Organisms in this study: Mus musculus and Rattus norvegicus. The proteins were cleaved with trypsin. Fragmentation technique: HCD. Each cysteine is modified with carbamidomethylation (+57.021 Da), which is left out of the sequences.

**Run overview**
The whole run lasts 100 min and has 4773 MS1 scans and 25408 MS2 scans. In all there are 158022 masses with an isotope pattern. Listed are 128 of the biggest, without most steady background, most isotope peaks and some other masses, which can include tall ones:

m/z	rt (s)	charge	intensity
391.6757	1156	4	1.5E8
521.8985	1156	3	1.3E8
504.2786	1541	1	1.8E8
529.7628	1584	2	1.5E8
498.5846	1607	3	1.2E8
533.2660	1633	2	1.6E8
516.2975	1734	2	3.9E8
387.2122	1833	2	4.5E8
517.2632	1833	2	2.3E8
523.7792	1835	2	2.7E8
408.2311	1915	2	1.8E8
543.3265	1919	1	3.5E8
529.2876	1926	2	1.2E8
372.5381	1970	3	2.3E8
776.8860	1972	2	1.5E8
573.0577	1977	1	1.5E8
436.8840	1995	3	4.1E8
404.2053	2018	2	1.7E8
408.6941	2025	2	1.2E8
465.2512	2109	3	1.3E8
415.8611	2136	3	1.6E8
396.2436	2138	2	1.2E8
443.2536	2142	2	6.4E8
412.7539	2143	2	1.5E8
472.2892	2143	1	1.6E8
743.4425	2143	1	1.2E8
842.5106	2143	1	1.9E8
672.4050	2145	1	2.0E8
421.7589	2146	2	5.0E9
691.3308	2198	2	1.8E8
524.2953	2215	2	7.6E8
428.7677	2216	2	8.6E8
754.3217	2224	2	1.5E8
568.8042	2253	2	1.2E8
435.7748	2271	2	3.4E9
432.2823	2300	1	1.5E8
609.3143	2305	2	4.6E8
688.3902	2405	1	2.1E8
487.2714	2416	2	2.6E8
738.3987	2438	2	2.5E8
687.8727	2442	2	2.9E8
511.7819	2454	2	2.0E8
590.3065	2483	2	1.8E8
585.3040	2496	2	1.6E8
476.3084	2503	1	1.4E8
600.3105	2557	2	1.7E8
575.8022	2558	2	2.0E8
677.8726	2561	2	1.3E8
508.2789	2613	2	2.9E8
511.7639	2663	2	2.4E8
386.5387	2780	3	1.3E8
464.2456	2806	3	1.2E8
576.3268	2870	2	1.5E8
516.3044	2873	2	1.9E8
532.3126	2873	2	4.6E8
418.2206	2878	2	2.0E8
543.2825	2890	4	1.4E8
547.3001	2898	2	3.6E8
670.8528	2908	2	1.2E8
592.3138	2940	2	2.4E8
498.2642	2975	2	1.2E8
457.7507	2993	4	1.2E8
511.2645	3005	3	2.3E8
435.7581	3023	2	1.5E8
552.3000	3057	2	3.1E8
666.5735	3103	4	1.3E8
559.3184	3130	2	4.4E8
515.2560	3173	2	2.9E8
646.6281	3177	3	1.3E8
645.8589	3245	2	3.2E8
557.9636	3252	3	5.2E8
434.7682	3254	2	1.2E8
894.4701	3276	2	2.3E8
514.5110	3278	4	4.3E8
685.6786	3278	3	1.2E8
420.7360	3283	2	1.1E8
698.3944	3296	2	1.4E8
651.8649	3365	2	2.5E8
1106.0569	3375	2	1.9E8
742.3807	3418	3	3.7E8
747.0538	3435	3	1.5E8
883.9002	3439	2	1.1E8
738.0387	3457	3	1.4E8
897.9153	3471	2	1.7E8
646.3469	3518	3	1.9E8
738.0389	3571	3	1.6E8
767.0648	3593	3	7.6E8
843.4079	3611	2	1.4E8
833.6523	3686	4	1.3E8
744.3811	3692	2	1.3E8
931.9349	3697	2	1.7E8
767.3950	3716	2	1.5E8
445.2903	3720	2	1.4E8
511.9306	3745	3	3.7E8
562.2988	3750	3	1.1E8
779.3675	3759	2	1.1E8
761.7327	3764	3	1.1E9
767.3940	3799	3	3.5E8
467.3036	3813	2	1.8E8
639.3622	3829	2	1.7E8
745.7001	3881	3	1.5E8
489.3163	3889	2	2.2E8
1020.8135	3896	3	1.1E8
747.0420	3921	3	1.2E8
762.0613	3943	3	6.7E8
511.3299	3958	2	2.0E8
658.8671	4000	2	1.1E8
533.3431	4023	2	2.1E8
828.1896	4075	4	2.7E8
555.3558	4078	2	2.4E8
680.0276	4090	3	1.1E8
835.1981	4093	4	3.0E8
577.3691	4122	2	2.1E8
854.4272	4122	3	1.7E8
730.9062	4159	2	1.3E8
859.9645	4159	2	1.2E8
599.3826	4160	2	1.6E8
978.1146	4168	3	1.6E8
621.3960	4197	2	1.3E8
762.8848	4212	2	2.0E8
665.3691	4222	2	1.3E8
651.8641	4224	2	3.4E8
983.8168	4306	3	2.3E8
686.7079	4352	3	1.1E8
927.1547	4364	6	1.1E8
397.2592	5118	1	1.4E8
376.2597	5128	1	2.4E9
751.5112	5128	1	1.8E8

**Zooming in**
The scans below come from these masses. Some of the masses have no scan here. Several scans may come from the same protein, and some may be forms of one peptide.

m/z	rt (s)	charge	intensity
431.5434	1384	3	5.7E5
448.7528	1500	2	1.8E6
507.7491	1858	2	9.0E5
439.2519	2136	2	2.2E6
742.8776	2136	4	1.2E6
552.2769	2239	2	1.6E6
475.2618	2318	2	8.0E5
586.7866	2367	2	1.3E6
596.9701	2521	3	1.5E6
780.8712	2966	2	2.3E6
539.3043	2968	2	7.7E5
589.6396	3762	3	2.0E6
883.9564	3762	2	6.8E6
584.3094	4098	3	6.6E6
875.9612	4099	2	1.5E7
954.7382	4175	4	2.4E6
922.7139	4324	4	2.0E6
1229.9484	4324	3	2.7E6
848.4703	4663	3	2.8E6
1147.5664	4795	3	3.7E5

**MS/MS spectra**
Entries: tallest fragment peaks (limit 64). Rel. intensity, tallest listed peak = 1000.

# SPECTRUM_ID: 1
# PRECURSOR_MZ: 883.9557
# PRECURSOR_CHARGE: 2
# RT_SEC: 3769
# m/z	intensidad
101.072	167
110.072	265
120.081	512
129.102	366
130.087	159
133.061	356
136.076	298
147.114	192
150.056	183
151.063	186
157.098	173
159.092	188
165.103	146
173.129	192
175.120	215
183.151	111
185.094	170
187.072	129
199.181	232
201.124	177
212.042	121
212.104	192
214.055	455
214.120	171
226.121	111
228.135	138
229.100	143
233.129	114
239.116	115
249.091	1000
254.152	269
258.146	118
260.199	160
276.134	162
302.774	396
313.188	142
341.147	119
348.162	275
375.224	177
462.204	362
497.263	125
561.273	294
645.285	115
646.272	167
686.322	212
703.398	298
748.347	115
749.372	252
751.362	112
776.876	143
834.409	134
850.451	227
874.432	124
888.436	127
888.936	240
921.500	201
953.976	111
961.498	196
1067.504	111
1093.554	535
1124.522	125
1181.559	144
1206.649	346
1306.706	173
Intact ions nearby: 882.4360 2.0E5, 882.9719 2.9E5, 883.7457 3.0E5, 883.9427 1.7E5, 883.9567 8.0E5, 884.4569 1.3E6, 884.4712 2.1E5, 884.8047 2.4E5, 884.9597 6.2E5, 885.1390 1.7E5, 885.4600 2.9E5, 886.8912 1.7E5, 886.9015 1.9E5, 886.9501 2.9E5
Ion assignments:
mz,ion
147.114,y1
375.224,y3
703.398,y7
850.451,y8
921.500,y9
1093.554,y11
1206.649,y12
249.091,b2
348.162,b3
462.204,b4
561.273,b5
129.102,y1-18
130.087,y1-17
258.146,y2-18
185.094,b2-64
276.134,int. AFG
313.188,int. VNV
120.081,immonium F
Likeliest peptide: TM[Oxidation]VNVLGDAFGTGIVEK
Est. probability: 99%
Competing matches: none close
Source protein: Excitatory amino acid transporter 3 (Slc1a1, P51907, Rattus norvegicus)

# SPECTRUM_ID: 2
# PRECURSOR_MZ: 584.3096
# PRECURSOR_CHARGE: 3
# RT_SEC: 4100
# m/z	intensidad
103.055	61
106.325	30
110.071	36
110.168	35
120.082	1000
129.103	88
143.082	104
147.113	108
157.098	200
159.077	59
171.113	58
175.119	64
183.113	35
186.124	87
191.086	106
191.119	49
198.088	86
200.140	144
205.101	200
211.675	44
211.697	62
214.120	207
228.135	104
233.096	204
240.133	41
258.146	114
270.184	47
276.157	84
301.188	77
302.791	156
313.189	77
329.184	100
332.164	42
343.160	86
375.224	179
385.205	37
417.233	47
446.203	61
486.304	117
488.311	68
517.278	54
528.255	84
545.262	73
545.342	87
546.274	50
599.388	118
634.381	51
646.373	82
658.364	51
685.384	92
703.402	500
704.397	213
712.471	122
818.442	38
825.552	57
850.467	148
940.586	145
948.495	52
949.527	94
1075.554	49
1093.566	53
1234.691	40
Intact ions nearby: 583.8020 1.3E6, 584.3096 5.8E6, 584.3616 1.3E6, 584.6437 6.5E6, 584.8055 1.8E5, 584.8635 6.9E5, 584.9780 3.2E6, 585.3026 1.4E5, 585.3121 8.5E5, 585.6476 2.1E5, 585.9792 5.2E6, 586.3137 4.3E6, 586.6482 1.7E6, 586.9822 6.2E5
Compared with scan 1, the neutral mass is about 15.99 Da lighter. Recurring here: that scan's y1, y3, y7, y8 and y11. Shifted by that mass: that scan's b2 to 233.096, b3 to 332.164, b4 to 446.203.
Ion assignments:
mz,ion
147.113,y1
276.157,y2
375.224,y3
488.311,y4
646.373,y6
703.402,y7
850.467,y8
1093.566,y11
233.096,b2
332.164,b3
446.203,b4
658.364,b6
129.103,y1-18
258.146,y2-18
685.384,y7-18
1075.554,y11-18
528.255,b5-17
205.101,a2
159.077,int. GT
171.113,int. LG
186.124,int. VN-28
214.120,int. VN
270.184,int. VLG
313.189,int. VNV
329.184,int. GTGI
120.082,immonium F
Likeliest peptide: TMVNVLGDAFGTGIVEK
Est. probability: 99%
Competing matches: none close
Source protein: Excitatory amino acid transporter 3 (Slc1a1, P51907, Rattus norvegicus)

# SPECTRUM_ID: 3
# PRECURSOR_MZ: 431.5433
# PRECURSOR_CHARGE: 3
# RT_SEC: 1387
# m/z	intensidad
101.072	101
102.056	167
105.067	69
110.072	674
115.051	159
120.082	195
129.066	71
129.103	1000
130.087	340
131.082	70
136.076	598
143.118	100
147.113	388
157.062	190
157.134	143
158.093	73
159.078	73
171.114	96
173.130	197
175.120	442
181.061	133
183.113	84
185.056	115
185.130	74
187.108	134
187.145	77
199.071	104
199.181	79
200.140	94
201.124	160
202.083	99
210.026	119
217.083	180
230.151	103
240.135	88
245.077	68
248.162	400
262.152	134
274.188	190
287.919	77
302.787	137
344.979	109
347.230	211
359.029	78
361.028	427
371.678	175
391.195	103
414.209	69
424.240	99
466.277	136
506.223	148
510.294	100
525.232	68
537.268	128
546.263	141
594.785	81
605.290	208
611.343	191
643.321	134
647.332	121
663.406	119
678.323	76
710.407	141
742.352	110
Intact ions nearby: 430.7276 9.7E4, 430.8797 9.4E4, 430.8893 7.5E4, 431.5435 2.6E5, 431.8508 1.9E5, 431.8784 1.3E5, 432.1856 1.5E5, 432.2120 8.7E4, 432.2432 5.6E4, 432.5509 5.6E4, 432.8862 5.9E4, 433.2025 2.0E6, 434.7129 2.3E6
Ion assignments:
mz,ion
147.113,y1
248.162,y2
347.230,y3
510.294,y4
611.343,y5
710.407,y6
424.240,y7^2
202.083,b2
129.103,y1-18
130.087,y1-17
230.151,y2-18
537.268,y9-18^2
594.785,y10-17^2
185.056,b2-17
102.056,immonium E
110.072,immonium H
136.076,immonium Y
Likeliest peptide: SNEDHVTYVTK
Est. probability: 99%
Competing matches: none close
Source protein: IQ motif and SEC7 domain-containing protein 3 (Iqsec3, Q3TES0, Mus musculus)
Likely co-fragmented peptide: DEGSYHVDESR (3+, m/z 431.85): y1 175.120, b2 245.077, y2 262.152, y3 391.195, y4 506.223, y5 605.290, y6 742.352

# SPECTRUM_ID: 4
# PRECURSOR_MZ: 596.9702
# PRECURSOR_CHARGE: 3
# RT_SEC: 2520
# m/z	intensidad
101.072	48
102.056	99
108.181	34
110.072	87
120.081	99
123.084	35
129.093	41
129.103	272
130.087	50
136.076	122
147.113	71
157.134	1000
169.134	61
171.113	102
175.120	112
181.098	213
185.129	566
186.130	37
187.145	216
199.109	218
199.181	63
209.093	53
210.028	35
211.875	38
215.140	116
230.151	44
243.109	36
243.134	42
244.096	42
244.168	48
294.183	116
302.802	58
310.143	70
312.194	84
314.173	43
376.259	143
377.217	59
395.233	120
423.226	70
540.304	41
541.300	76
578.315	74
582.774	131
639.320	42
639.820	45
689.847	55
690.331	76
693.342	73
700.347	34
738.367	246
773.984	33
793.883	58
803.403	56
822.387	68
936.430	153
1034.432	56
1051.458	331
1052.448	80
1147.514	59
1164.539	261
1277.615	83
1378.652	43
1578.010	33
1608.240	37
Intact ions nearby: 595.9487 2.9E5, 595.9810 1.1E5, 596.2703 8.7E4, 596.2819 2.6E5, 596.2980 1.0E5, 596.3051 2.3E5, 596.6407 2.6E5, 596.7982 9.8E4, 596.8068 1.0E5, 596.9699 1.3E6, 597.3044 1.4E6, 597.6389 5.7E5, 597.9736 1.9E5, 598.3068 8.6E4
Ion assignments:
mz,ion
147.113,y1
376.259,y3
578.315,y5
693.342,y6
822.387,y7
936.430,y8
1051.458,y9
1164.539,y10
582.774,y10^2
1277.615,y11
639.320,y11^2
689.847,y12^2
738.367,y13^2
185.129,b2
314.173,b3
129.103,y1-18
130.087,y1-17
1034.432,y9-17
1147.514,y10-17
793.883,y14-18^2
157.134,a2
171.113,int. PT-28
181.098,int. PT-18
187.145,int. TI-28
199.109,int. PT
215.140,int. TI
230.151,int. TK
243.134,int. LE
294.183,int. PTI-18
312.194,int. PTI
540.304,int. PTILD
102.056,immonium E
639.820,y11^2 isotope
Likeliest peptide: ALEPTILDNEDSDTKK
Est. probability: 99%
Competing matches: none close
Source protein: Excitatory amino acid transporter 3 (Slc1a1, P51907, Rattus norvegicus)

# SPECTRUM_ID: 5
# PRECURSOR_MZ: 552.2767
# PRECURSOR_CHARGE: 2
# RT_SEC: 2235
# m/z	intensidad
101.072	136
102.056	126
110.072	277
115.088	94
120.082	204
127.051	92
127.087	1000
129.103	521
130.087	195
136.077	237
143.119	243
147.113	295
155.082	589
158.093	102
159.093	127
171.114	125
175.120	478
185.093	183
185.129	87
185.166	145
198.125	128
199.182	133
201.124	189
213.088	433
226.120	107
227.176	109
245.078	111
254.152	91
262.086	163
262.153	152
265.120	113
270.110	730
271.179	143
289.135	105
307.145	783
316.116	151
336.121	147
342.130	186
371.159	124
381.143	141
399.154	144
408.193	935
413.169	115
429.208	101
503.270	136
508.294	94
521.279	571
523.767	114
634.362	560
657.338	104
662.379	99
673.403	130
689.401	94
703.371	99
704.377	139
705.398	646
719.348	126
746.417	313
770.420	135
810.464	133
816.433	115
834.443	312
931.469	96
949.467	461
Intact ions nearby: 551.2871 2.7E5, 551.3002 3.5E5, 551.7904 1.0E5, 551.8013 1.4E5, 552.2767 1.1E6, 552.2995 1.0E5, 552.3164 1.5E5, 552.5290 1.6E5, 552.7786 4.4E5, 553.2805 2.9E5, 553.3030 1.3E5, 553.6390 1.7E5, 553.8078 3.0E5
Ion assignments:
mz,ion
147.113,y1
307.145,y2
408.193,y3
521.279,y4
634.362,y5
705.398,y6
834.443,y7
949.467,y8
523.767,y9^2
155.082,b2
270.110,b3
399.154,b4
129.103,y1-18
130.087,y1-17
289.135,y2-18
503.270,y4-18
816.433,y7-18
381.143,b4-18
127.087,a2
371.159,a4
185.093,int. PD-28
185.129,int. AL
199.182,int. LL-28
213.088,int. PD
227.176,int. LL
245.078,int. DE
262.086,int. TC
316.116,int. DEA
342.130,int. PDE
413.169,int. PDEA
102.056,immonium E
Likeliest peptide: GPDEALLTCK
Est. probability: 99%
Competing matches: none close
Source protein: Tetratricopeptide repeat protein 7B (Ttc7b, E9Q6P5, Mus musculus)

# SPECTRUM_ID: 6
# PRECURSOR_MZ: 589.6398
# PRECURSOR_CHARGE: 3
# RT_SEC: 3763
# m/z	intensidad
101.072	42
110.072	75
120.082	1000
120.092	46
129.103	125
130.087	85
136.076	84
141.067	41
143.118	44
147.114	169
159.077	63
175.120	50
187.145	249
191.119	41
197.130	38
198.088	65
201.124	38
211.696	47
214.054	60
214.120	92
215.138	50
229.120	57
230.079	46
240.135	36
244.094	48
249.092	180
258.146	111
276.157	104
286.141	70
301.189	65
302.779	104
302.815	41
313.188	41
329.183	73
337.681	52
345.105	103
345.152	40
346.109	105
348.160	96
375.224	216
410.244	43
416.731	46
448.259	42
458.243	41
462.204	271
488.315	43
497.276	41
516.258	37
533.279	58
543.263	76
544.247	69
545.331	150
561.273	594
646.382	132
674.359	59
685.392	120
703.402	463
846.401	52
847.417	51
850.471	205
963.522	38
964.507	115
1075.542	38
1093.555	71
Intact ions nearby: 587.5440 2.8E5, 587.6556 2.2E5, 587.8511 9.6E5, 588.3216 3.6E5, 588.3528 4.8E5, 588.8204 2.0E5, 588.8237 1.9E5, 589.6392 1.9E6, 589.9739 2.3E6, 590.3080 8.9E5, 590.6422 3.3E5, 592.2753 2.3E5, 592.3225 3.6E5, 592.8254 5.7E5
The same neutral mass as scan 1, at another charge and at about the same time. The peaks in common include scan 1's b2, b3, b4, b5, y1, y3, y7 and y11.
Ion assignments:
mz,ion
147.114,y1
276.157,y2
375.224,y3
488.315,y4
545.331,y5
646.382,y6
703.402,y7
850.471,y8
1093.555,y11
249.092,b2
348.160,b3
462.204,b4
561.273,b5
674.359,b6
846.401,b8
129.103,y1-18
130.087,y1-17
258.146,y2-18
685.392,y7-18
416.731,y8-18^2
1075.542,y11-18
497.276,b5-64
543.263,b5-18
544.247,b5-17
533.279,a5
141.067,int. GT-18
159.077,int. GT
201.124,int. VE-28
214.120,int. VN
229.120,int. VE
244.094,int. GDA
286.141,int. LGD
313.188,int. VNV
329.183,int. GTGI
120.082,immonium F
Likeliest peptide: TM[Oxidation]VNVLGDAFGTGIVEK
Est. probability: 99%
Competing matches: none close
Source protein: Excitatory amino acid transporter 3 (Slc1a1, P51907, Rattus norvegicus)

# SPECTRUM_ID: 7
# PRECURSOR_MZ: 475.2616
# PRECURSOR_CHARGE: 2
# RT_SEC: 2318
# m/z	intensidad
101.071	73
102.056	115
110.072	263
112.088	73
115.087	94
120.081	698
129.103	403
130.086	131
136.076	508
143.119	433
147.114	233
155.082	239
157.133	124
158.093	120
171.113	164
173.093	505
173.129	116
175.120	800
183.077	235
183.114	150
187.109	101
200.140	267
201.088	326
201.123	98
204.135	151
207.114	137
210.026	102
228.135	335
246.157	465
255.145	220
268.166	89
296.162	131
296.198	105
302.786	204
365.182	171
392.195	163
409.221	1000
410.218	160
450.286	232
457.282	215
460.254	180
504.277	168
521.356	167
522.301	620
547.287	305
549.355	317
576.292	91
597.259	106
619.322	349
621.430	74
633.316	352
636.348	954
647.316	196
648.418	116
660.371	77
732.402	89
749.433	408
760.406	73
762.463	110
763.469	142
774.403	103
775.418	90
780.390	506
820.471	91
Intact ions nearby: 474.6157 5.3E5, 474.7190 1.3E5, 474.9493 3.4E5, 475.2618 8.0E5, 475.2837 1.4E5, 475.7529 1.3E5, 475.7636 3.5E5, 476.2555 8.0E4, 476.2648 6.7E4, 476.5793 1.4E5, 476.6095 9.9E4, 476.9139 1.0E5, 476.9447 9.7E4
Ion assignments:
mz,ion
175.120,y1
246.157,y2
409.221,y3
522.301,y4
636.348,y5
749.433,y6
820.471,y7
201.088,b2
158.093,y1-17
392.195,y3-17
619.322,y5-17
732.402,y6-17
183.077,b2-18
296.162,b3-18
102.056,a1
173.093,a2
200.140,int. LN-28
228.135,int. LN
112.088,immonium R-17
136.076,immonium Y
Likeliest peptide: EALNIYAR
Est. probability: 99%
Competing matches: none close
Source protein: Tetratricopeptide repeat protein 7B (Ttc7b, E9Q6P5, Mus musculus)

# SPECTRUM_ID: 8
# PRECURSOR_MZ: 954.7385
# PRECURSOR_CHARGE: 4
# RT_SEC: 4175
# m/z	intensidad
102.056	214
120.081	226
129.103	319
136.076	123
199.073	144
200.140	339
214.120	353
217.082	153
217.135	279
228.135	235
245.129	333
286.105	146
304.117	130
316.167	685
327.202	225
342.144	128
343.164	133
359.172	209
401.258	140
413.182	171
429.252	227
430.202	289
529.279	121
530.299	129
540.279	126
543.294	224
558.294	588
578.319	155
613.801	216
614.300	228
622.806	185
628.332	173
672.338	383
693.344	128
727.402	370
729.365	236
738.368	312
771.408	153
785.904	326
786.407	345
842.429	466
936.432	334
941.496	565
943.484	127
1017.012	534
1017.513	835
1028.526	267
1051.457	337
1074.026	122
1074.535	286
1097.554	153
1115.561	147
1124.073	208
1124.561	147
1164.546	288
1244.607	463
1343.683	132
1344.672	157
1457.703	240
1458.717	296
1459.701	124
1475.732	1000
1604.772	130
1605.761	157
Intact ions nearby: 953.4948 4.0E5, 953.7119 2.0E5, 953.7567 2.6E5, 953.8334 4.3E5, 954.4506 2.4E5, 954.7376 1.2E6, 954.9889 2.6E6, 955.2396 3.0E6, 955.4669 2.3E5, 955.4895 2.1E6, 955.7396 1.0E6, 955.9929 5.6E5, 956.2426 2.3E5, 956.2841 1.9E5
Relative to scan 4, the neutral mass is about 2027.04 Da heavier. Shared peaks include that scan's y5, y6, y8, y9, y10 and y13^2.
Ion assignments:
mz,ion
578.319,y5
693.344,y6
936.432,y8
1051.457,y9
1164.546,y10
1475.732,y13
738.368,y13^2
1604.772,y14
1017.012,y18^2
1074.026,y19^2
628.332,b5
727.402,b6
842.429,b7
941.496,b8
1028.526,b9
1115.561,b10
1244.607,b11
622.806,b11^2
1343.683,b12
672.338,b12^2
729.365,b13^2
785.904,b14^2
129.103,y1-18
1097.554,b10-18
613.801,b11-18^2
199.073,int. SE-18
200.140,int. QV-28
214.120,int. VN
217.082,int. SE
217.135,int. PF-28
228.135,int. QV
245.129,int. PF
286.105,int. SSE-18
304.117,int. SSE
316.167,int. PFA
327.202,int. VNI
343.164,int. QVD
359.172,int. NPF
429.252,int. PFAL
558.294,int. PFALE
102.056,immonium E
120.081,immonium F
614.300,b11-18^2 isotope
786.407,b14^2 isotope
1017.513,y18^2 isotope
1074.535,y19^2 isotope
Likeliest peptide: KELEQVDVSSEVNIVNPFALEPTILDNEDSDTKK
Est. probability: 99%
Competing matches: none close
Source protein: Excitatory amino acid transporter 3 (Slc1a1, P51907, Rattus norvegicus)

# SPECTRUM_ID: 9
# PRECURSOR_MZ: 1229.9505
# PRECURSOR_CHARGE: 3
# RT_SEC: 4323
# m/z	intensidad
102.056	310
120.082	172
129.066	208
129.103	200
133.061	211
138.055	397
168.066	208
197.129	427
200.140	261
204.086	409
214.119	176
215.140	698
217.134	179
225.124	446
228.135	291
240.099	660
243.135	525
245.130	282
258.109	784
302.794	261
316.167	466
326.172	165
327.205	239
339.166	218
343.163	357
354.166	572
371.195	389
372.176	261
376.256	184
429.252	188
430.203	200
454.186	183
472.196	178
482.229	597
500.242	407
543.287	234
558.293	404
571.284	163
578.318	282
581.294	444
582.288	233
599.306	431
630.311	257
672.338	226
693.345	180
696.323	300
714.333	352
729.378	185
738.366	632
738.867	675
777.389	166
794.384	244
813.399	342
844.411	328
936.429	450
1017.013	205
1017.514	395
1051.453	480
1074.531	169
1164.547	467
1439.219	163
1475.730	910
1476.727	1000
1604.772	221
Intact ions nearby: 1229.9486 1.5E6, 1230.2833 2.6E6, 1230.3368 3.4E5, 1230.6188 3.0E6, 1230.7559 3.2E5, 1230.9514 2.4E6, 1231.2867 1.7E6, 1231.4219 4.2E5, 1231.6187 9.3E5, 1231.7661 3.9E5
Relative to scan 8, the neutral mass is about 128.10 Da lighter. The peaks in common include scan 8's y6, y8, y9, y10, y13, y13^2, y14 and y18^2. Moved by the same mass: that scan's b5 to 500.242 (b4 here), b6 to 599.306 (b5 here), b7 to 714.333 (b6 here), b8 to 813.399 (b7 here).
Ion assignments:
mz,ion
376.256,y3
578.318,y5
693.345,y6
936.429,y8
1051.453,y9
1164.547,y10
1475.730,y13
738.366,y13^2
1604.772,y14
1017.013,y18^2
243.135,b2
372.176,b3
500.242,b4
599.306,b5
714.333,b6
813.399,b7
129.103,y1-18
630.311,y11-18^2
794.384,y14-17^2
225.124,b2-18
354.166,b3-18
482.229,b4-18
581.294,b5-18
582.288,b5-17
696.323,b6-18
102.056,a1
215.140,a2
200.140,int. QV-28
214.119,int. VN
217.134,int. PF-28
228.135,int. QV
240.099,int. EQ-18
245.130,int. PF
258.109,int. EQ
316.167,int. PFA
327.205,int. VNI
343.163,int. QVD
371.195,int. LEQ
429.252,int. PFAL
558.293,int. PFALE
120.082,immonium F
738.867,y13^2 isotope
1017.514,y18^2 isotope
1476.727,y13 isotope
Likeliest peptide: ELEQVDVSSEVNIVNPFALEPTILDNEDSDTKK
Est. probability: 90%
Competing matches: none close
Source protein: Excitatory amino acid transporter 3 (Slc1a1, P51907, Rattus norvegicus)

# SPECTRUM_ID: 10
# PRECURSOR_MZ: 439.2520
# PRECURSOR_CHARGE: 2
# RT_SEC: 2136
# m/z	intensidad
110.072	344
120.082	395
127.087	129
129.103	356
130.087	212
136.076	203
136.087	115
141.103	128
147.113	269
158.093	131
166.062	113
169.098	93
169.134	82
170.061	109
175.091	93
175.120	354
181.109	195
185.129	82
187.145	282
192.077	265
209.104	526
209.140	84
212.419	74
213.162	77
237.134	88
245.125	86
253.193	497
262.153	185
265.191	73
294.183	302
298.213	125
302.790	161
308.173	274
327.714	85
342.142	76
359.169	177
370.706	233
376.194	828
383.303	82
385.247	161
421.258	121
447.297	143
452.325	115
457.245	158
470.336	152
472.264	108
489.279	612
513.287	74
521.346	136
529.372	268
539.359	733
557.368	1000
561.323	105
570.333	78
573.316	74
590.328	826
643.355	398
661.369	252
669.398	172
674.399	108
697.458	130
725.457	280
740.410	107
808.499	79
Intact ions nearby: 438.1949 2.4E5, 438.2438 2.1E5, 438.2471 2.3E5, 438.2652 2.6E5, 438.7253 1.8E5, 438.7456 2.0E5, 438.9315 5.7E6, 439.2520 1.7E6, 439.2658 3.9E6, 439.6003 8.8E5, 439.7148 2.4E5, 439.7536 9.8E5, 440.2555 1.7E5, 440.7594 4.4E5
Ion assignments:
mz,ion
147.113,y1
294.183,y2
457.245,y3
570.333,y4
669.398,y5
209.104,b2
308.173,b3
421.258,b4
129.103,y1-18
130.087,y1-17
181.109,a2
513.287,int. HVLY
110.072,immonium H
120.082,immonium F
136.076,immonium Y
Likeliest peptide: AHVLYFK
Est. probability: 99%
Competing matches: none close
Source protein: Tetratricopeptide repeat protein 7B (Ttc7b, E9Q6P5, Mus musculus)

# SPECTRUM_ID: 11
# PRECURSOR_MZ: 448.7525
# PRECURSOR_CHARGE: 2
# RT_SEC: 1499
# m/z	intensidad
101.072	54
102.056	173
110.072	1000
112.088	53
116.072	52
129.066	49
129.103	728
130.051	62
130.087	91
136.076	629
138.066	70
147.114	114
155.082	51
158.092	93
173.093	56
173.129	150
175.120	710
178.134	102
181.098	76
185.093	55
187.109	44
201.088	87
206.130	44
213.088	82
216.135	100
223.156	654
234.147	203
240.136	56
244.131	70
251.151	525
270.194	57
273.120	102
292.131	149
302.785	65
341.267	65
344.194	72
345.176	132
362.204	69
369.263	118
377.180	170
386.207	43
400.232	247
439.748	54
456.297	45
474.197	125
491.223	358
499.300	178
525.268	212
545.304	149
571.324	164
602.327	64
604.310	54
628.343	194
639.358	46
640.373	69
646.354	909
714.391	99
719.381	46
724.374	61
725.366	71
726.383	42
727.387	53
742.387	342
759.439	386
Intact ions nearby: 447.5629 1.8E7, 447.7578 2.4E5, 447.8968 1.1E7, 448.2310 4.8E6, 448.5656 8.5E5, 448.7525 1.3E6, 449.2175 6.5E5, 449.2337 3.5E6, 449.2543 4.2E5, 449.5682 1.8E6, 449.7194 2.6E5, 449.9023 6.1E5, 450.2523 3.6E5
Ion assignments:
mz,ion
175.120,y1
545.304,y5
646.354,y6
759.439,y7
251.151,b2
158.092,y1-17
273.120,y2-17
386.207,y3-17
628.343,y6-18
223.156,a2
439.748,prec-18^2
155.082,int. TA-18
173.093,int. TA
244.131,int. TAA
110.072,immonium H
112.088,immonium R-17
Likeliest peptide: HLTAALDR
Est. probability: 99%
Competing matches: none close
Source protein: Tetratricopeptide repeat protein 7B (Ttc7b, E9Q6P5, Mus musculus)
Likely co-fragmented peptide: RLVSDGNINSDR (3+, m/z 449.23): b2 270.194, b3 369.263, y3 377.180, b4 456.297, y4 491.223, b5 571.324, y5 604.310, b7 742.387

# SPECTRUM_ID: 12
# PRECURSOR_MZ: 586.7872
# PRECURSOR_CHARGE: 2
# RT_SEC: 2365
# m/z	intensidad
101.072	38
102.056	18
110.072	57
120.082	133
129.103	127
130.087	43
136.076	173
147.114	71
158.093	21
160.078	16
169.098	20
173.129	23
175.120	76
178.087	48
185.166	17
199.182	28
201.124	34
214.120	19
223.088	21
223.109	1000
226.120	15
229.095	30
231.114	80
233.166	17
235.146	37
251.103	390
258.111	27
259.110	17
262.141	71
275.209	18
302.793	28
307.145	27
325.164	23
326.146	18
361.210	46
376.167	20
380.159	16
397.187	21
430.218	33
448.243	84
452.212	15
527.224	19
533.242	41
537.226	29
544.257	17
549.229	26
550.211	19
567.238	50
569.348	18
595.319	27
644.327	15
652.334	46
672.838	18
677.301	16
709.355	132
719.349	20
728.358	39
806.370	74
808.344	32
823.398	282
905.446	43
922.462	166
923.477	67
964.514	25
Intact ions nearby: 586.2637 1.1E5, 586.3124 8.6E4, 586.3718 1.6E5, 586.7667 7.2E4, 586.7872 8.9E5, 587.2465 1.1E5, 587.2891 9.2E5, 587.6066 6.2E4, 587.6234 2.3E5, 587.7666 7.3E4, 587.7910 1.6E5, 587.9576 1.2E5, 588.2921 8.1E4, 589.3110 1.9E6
Ion assignments:
mz,ion
147.114,y1
262.141,y2
361.210,y3
448.243,y4
652.334,y6
709.355,y7
823.398,y8
922.462,y9
251.103,b2
129.103,y1-18
130.087,y1-17
806.370,y8-17
905.446,y9-17
223.109,a2
214.120,int. VN
229.095,int. NGG
376.167,int. NGGF
120.082,immonium F
136.076,immonium Y
Likeliest peptide: SYVNGGFSVDK
Est. probability: 99%
Competing matches: none close
Source protein: Excitatory amino acid transporter 3 (Slc1a1, P51907, Rattus norvegicus)

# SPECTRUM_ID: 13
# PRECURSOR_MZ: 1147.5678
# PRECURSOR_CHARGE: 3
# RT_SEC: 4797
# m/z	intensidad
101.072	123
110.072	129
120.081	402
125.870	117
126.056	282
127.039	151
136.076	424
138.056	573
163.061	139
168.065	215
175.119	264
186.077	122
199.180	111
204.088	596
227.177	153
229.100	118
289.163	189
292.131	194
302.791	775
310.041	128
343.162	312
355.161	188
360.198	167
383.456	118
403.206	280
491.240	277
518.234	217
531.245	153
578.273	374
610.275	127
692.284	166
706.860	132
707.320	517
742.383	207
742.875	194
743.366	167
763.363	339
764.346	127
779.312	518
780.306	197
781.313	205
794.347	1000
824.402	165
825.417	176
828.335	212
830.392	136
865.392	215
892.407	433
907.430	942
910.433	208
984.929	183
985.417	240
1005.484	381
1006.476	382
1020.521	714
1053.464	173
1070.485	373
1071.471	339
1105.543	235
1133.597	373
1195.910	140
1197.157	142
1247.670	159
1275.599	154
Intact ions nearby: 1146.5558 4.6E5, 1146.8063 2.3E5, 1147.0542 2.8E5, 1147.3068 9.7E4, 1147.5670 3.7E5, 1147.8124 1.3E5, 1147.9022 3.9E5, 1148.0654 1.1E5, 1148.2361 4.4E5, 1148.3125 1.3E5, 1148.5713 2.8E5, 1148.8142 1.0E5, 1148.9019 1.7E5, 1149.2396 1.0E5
Ion assignments:
mz,ion
175.119,y1
289.163,y2
360.198,y3
491.240,y4
578.273,y5
707.320,y6
794.347,y7
907.430,y8
1020.521,y9
1133.597,y10
763.363,b7
910.433,b8
355.161,int. PQE
101.072,immonium Q
120.081,immonium F
136.076,immonium Y
Likeliest peptide: VYSGENIFCPQENTEEALLLLLISESMANR
Est. probability: 90%
Competing matches: none close
Source protein: Tetratricopeptide repeat protein 7B (Ttc7b, E9Q6P5, Mus musculus)

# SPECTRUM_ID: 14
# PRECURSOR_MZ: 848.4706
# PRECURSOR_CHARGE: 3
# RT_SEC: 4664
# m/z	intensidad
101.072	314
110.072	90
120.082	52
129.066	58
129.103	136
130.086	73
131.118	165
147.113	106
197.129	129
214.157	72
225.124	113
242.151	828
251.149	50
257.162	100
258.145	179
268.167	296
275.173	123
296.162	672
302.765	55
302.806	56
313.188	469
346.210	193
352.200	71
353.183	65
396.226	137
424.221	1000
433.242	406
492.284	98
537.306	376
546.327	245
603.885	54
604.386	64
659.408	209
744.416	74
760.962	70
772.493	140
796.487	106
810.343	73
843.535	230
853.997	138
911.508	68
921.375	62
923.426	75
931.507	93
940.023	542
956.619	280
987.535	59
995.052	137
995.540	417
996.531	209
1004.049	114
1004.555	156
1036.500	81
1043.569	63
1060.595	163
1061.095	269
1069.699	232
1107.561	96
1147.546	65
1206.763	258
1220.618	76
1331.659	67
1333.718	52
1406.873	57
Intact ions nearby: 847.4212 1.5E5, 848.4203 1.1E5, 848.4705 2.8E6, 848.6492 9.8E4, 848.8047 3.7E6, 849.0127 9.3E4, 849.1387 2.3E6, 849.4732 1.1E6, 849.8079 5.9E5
Ion assignments:
mz,ion
147.113,y1
275.173,y2
346.210,y3
433.242,y4
546.327,y5
659.408,y6
772.493,y7
843.535,y8
956.619,y9
1069.699,y10
1206.763,y11
603.885,y11^2
1406.873,y13
760.962,y14^2
796.487,y15^2
853.997,y16^2
911.508,y17^2
940.023,y18^2
1004.049,y19^2
1060.595,y20^2
296.162,b3
424.221,b4
537.306,b5
129.103,y1-18
130.086,y1-17
257.162,y2-18
258.145,y2-17
931.507,y18-17^2
995.052,y19-18^2
995.540,y19-17^2
268.167,a3
396.226,a4
214.157,int. LQ-28
242.151,int. LQ
251.149,int. LH
313.188,int. ALQ
101.072,immonium Q
110.072,immonium H
604.386,y11^2 isotope
1004.555,y19^2 isotope
1061.095,y20^2 isotope
Likeliest peptide: [Gln->pyro-Glu]-QALQLQGDDANSLHLLALLLSAQK
Est. probability: 99%
Competing matches: none close
Source protein: Tetratricopeptide repeat protein 7B (Ttc7b, E9Q6P5, Mus musculus)

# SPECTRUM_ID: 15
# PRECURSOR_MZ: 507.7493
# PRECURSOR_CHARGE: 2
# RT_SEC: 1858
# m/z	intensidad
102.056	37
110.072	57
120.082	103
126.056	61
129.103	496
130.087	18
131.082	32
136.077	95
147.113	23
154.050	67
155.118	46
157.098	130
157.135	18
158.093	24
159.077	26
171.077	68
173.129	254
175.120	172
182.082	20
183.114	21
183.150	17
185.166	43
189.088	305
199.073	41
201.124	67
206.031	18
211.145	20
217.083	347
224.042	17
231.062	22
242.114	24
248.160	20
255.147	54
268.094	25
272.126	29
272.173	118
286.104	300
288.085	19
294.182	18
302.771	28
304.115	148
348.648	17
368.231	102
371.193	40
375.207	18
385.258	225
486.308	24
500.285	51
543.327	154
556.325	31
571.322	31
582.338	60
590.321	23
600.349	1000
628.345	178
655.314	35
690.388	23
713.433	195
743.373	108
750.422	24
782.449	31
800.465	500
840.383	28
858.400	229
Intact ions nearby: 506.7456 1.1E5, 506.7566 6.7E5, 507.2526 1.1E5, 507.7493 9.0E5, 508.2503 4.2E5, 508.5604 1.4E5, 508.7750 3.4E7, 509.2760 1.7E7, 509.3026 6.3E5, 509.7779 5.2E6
Ion assignments:
mz,ion
175.120,y1
272.173,y2
385.258,y3
500.285,y4
571.322,y5
628.345,y6
743.373,y7
858.400,y8
157.098,b2
272.126,b3
840.383,b9
158.093,y1-17
255.147,y2-17
368.231,y3-17
129.103,a2
288.085,int. DDG
Likeliest peptide: GVDDGADIPR
Est. probability: 99%
Competing matches: none close
Source protein: IQ motif and SEC7 domain-containing protein 3 (Iqsec3, Q3TES0, Mus musculus)

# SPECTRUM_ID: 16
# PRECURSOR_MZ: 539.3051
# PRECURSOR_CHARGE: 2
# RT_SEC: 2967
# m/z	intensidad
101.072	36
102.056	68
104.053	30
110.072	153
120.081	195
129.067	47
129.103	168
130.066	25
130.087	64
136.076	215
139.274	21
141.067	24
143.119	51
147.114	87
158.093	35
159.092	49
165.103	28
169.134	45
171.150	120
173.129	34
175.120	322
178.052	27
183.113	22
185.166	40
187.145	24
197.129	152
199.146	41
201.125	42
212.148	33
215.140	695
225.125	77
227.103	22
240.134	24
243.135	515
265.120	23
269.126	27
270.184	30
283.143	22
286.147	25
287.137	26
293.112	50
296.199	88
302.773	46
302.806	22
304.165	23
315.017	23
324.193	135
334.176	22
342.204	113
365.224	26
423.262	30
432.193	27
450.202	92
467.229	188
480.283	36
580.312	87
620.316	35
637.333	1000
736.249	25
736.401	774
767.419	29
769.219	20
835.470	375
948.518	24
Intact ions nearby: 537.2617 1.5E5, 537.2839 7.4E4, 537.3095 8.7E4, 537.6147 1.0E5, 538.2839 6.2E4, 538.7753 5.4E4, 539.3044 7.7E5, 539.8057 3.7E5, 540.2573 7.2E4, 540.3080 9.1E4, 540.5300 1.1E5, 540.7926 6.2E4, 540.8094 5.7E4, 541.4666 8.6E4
Ion assignments:
mz,ion
175.120,y1
304.165,y2
467.229,y3
580.312,y4
637.333,y5
736.401,y6
835.470,y7
243.135,b2
342.204,b3
158.093,y1-17
287.137,y2-17
450.202,y3-17
225.125,b2-18
324.193,b3-18
423.262,b4-18
480.283,b5-18
102.056,a1
215.140,a2
171.150,int. VV-28
199.146,int. VV
265.120,int. YE-28
270.184,int. VGI
293.112,int. YE
334.176,int. GIY
136.076,immonium Y
Likeliest peptide: ELVVGIYER
Est. probability: 99%
Competing matches: none close
Source protein: IQ motif and SEC7 domain-containing protein 3 (Iqsec3, Q3TES0, Mus musculus)

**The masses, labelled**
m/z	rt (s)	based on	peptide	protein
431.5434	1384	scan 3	SNEDHVTYVTK	Iqsec3
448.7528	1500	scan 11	HLTAALDR	Ttc7b
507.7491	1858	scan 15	GVDDGADIPR	Iqsec3
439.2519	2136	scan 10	AHVLYFK	Ttc7b
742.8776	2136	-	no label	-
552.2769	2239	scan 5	GPDEALLTCK	Ttc7b
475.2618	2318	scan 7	EALNIYAR	Ttc7b
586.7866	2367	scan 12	SYVNGGFSVDK	Slc1a1
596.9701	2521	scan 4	ALEPTILDNEDSDTKK	Slc1a1
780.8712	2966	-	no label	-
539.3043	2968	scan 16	ELVVGIYER	Iqsec3
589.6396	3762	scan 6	TM[Oxidation]VNVLGDAFGTGIVEK	Slc1a1
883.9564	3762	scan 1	TM[Oxidation]VNVLGDAFGTGIVEK	Slc1a1
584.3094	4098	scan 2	TMVNVLGDAFGTGIVEK	Slc1a1
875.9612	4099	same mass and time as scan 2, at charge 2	TMVNVLGDAFGTGIVEK	Slc1a1
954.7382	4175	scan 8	KELEQVDVSSEVNIVNPFALEPTILDNEDSDTKK	Slc1a1
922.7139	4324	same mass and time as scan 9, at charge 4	ELEQVDVSSEVNIVNPFALEPTILDNEDSDTKK	Slc1a1
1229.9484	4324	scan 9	ELEQVDVSSEVNIVNPFALEPTILDNEDSDTKK	Slc1a1
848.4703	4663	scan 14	[Gln->pyro-Glu]-QALQLQGDDANSLHLLALLLSAQK	Ttc7b
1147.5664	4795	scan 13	VYSGENIFCPQENTEEALLLLLISESMANR	Ttc7b

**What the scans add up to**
- Scans 1, 2, 4, 6, 8, 9 and 12: 5 peptides of Excitatory amino acid transporter 3 (Slc1a1, P51907, Rattus norvegicus). These scans cover residues 447-463 and 467-511 of its 523 residues.
- Scans 3, 15 and 16: 3 peptides of IQ motif and SEC7 domain-containing protein 3 (Iqsec3, Q3TES0, Mus musculus). These scans cover residues 819-837 and 845-855 of its 1195 residues.
- Scans 5, 7, 10, 11, 13 and 14: 6 peptides of Tetratricopeptide repeat protein 7B (Ttc7b, E9Q6P5, Mus musculus). These scans cover residues 81-88, 115-122, 225-231, 312-341, 540-563 and 598-607 of its 843 residues.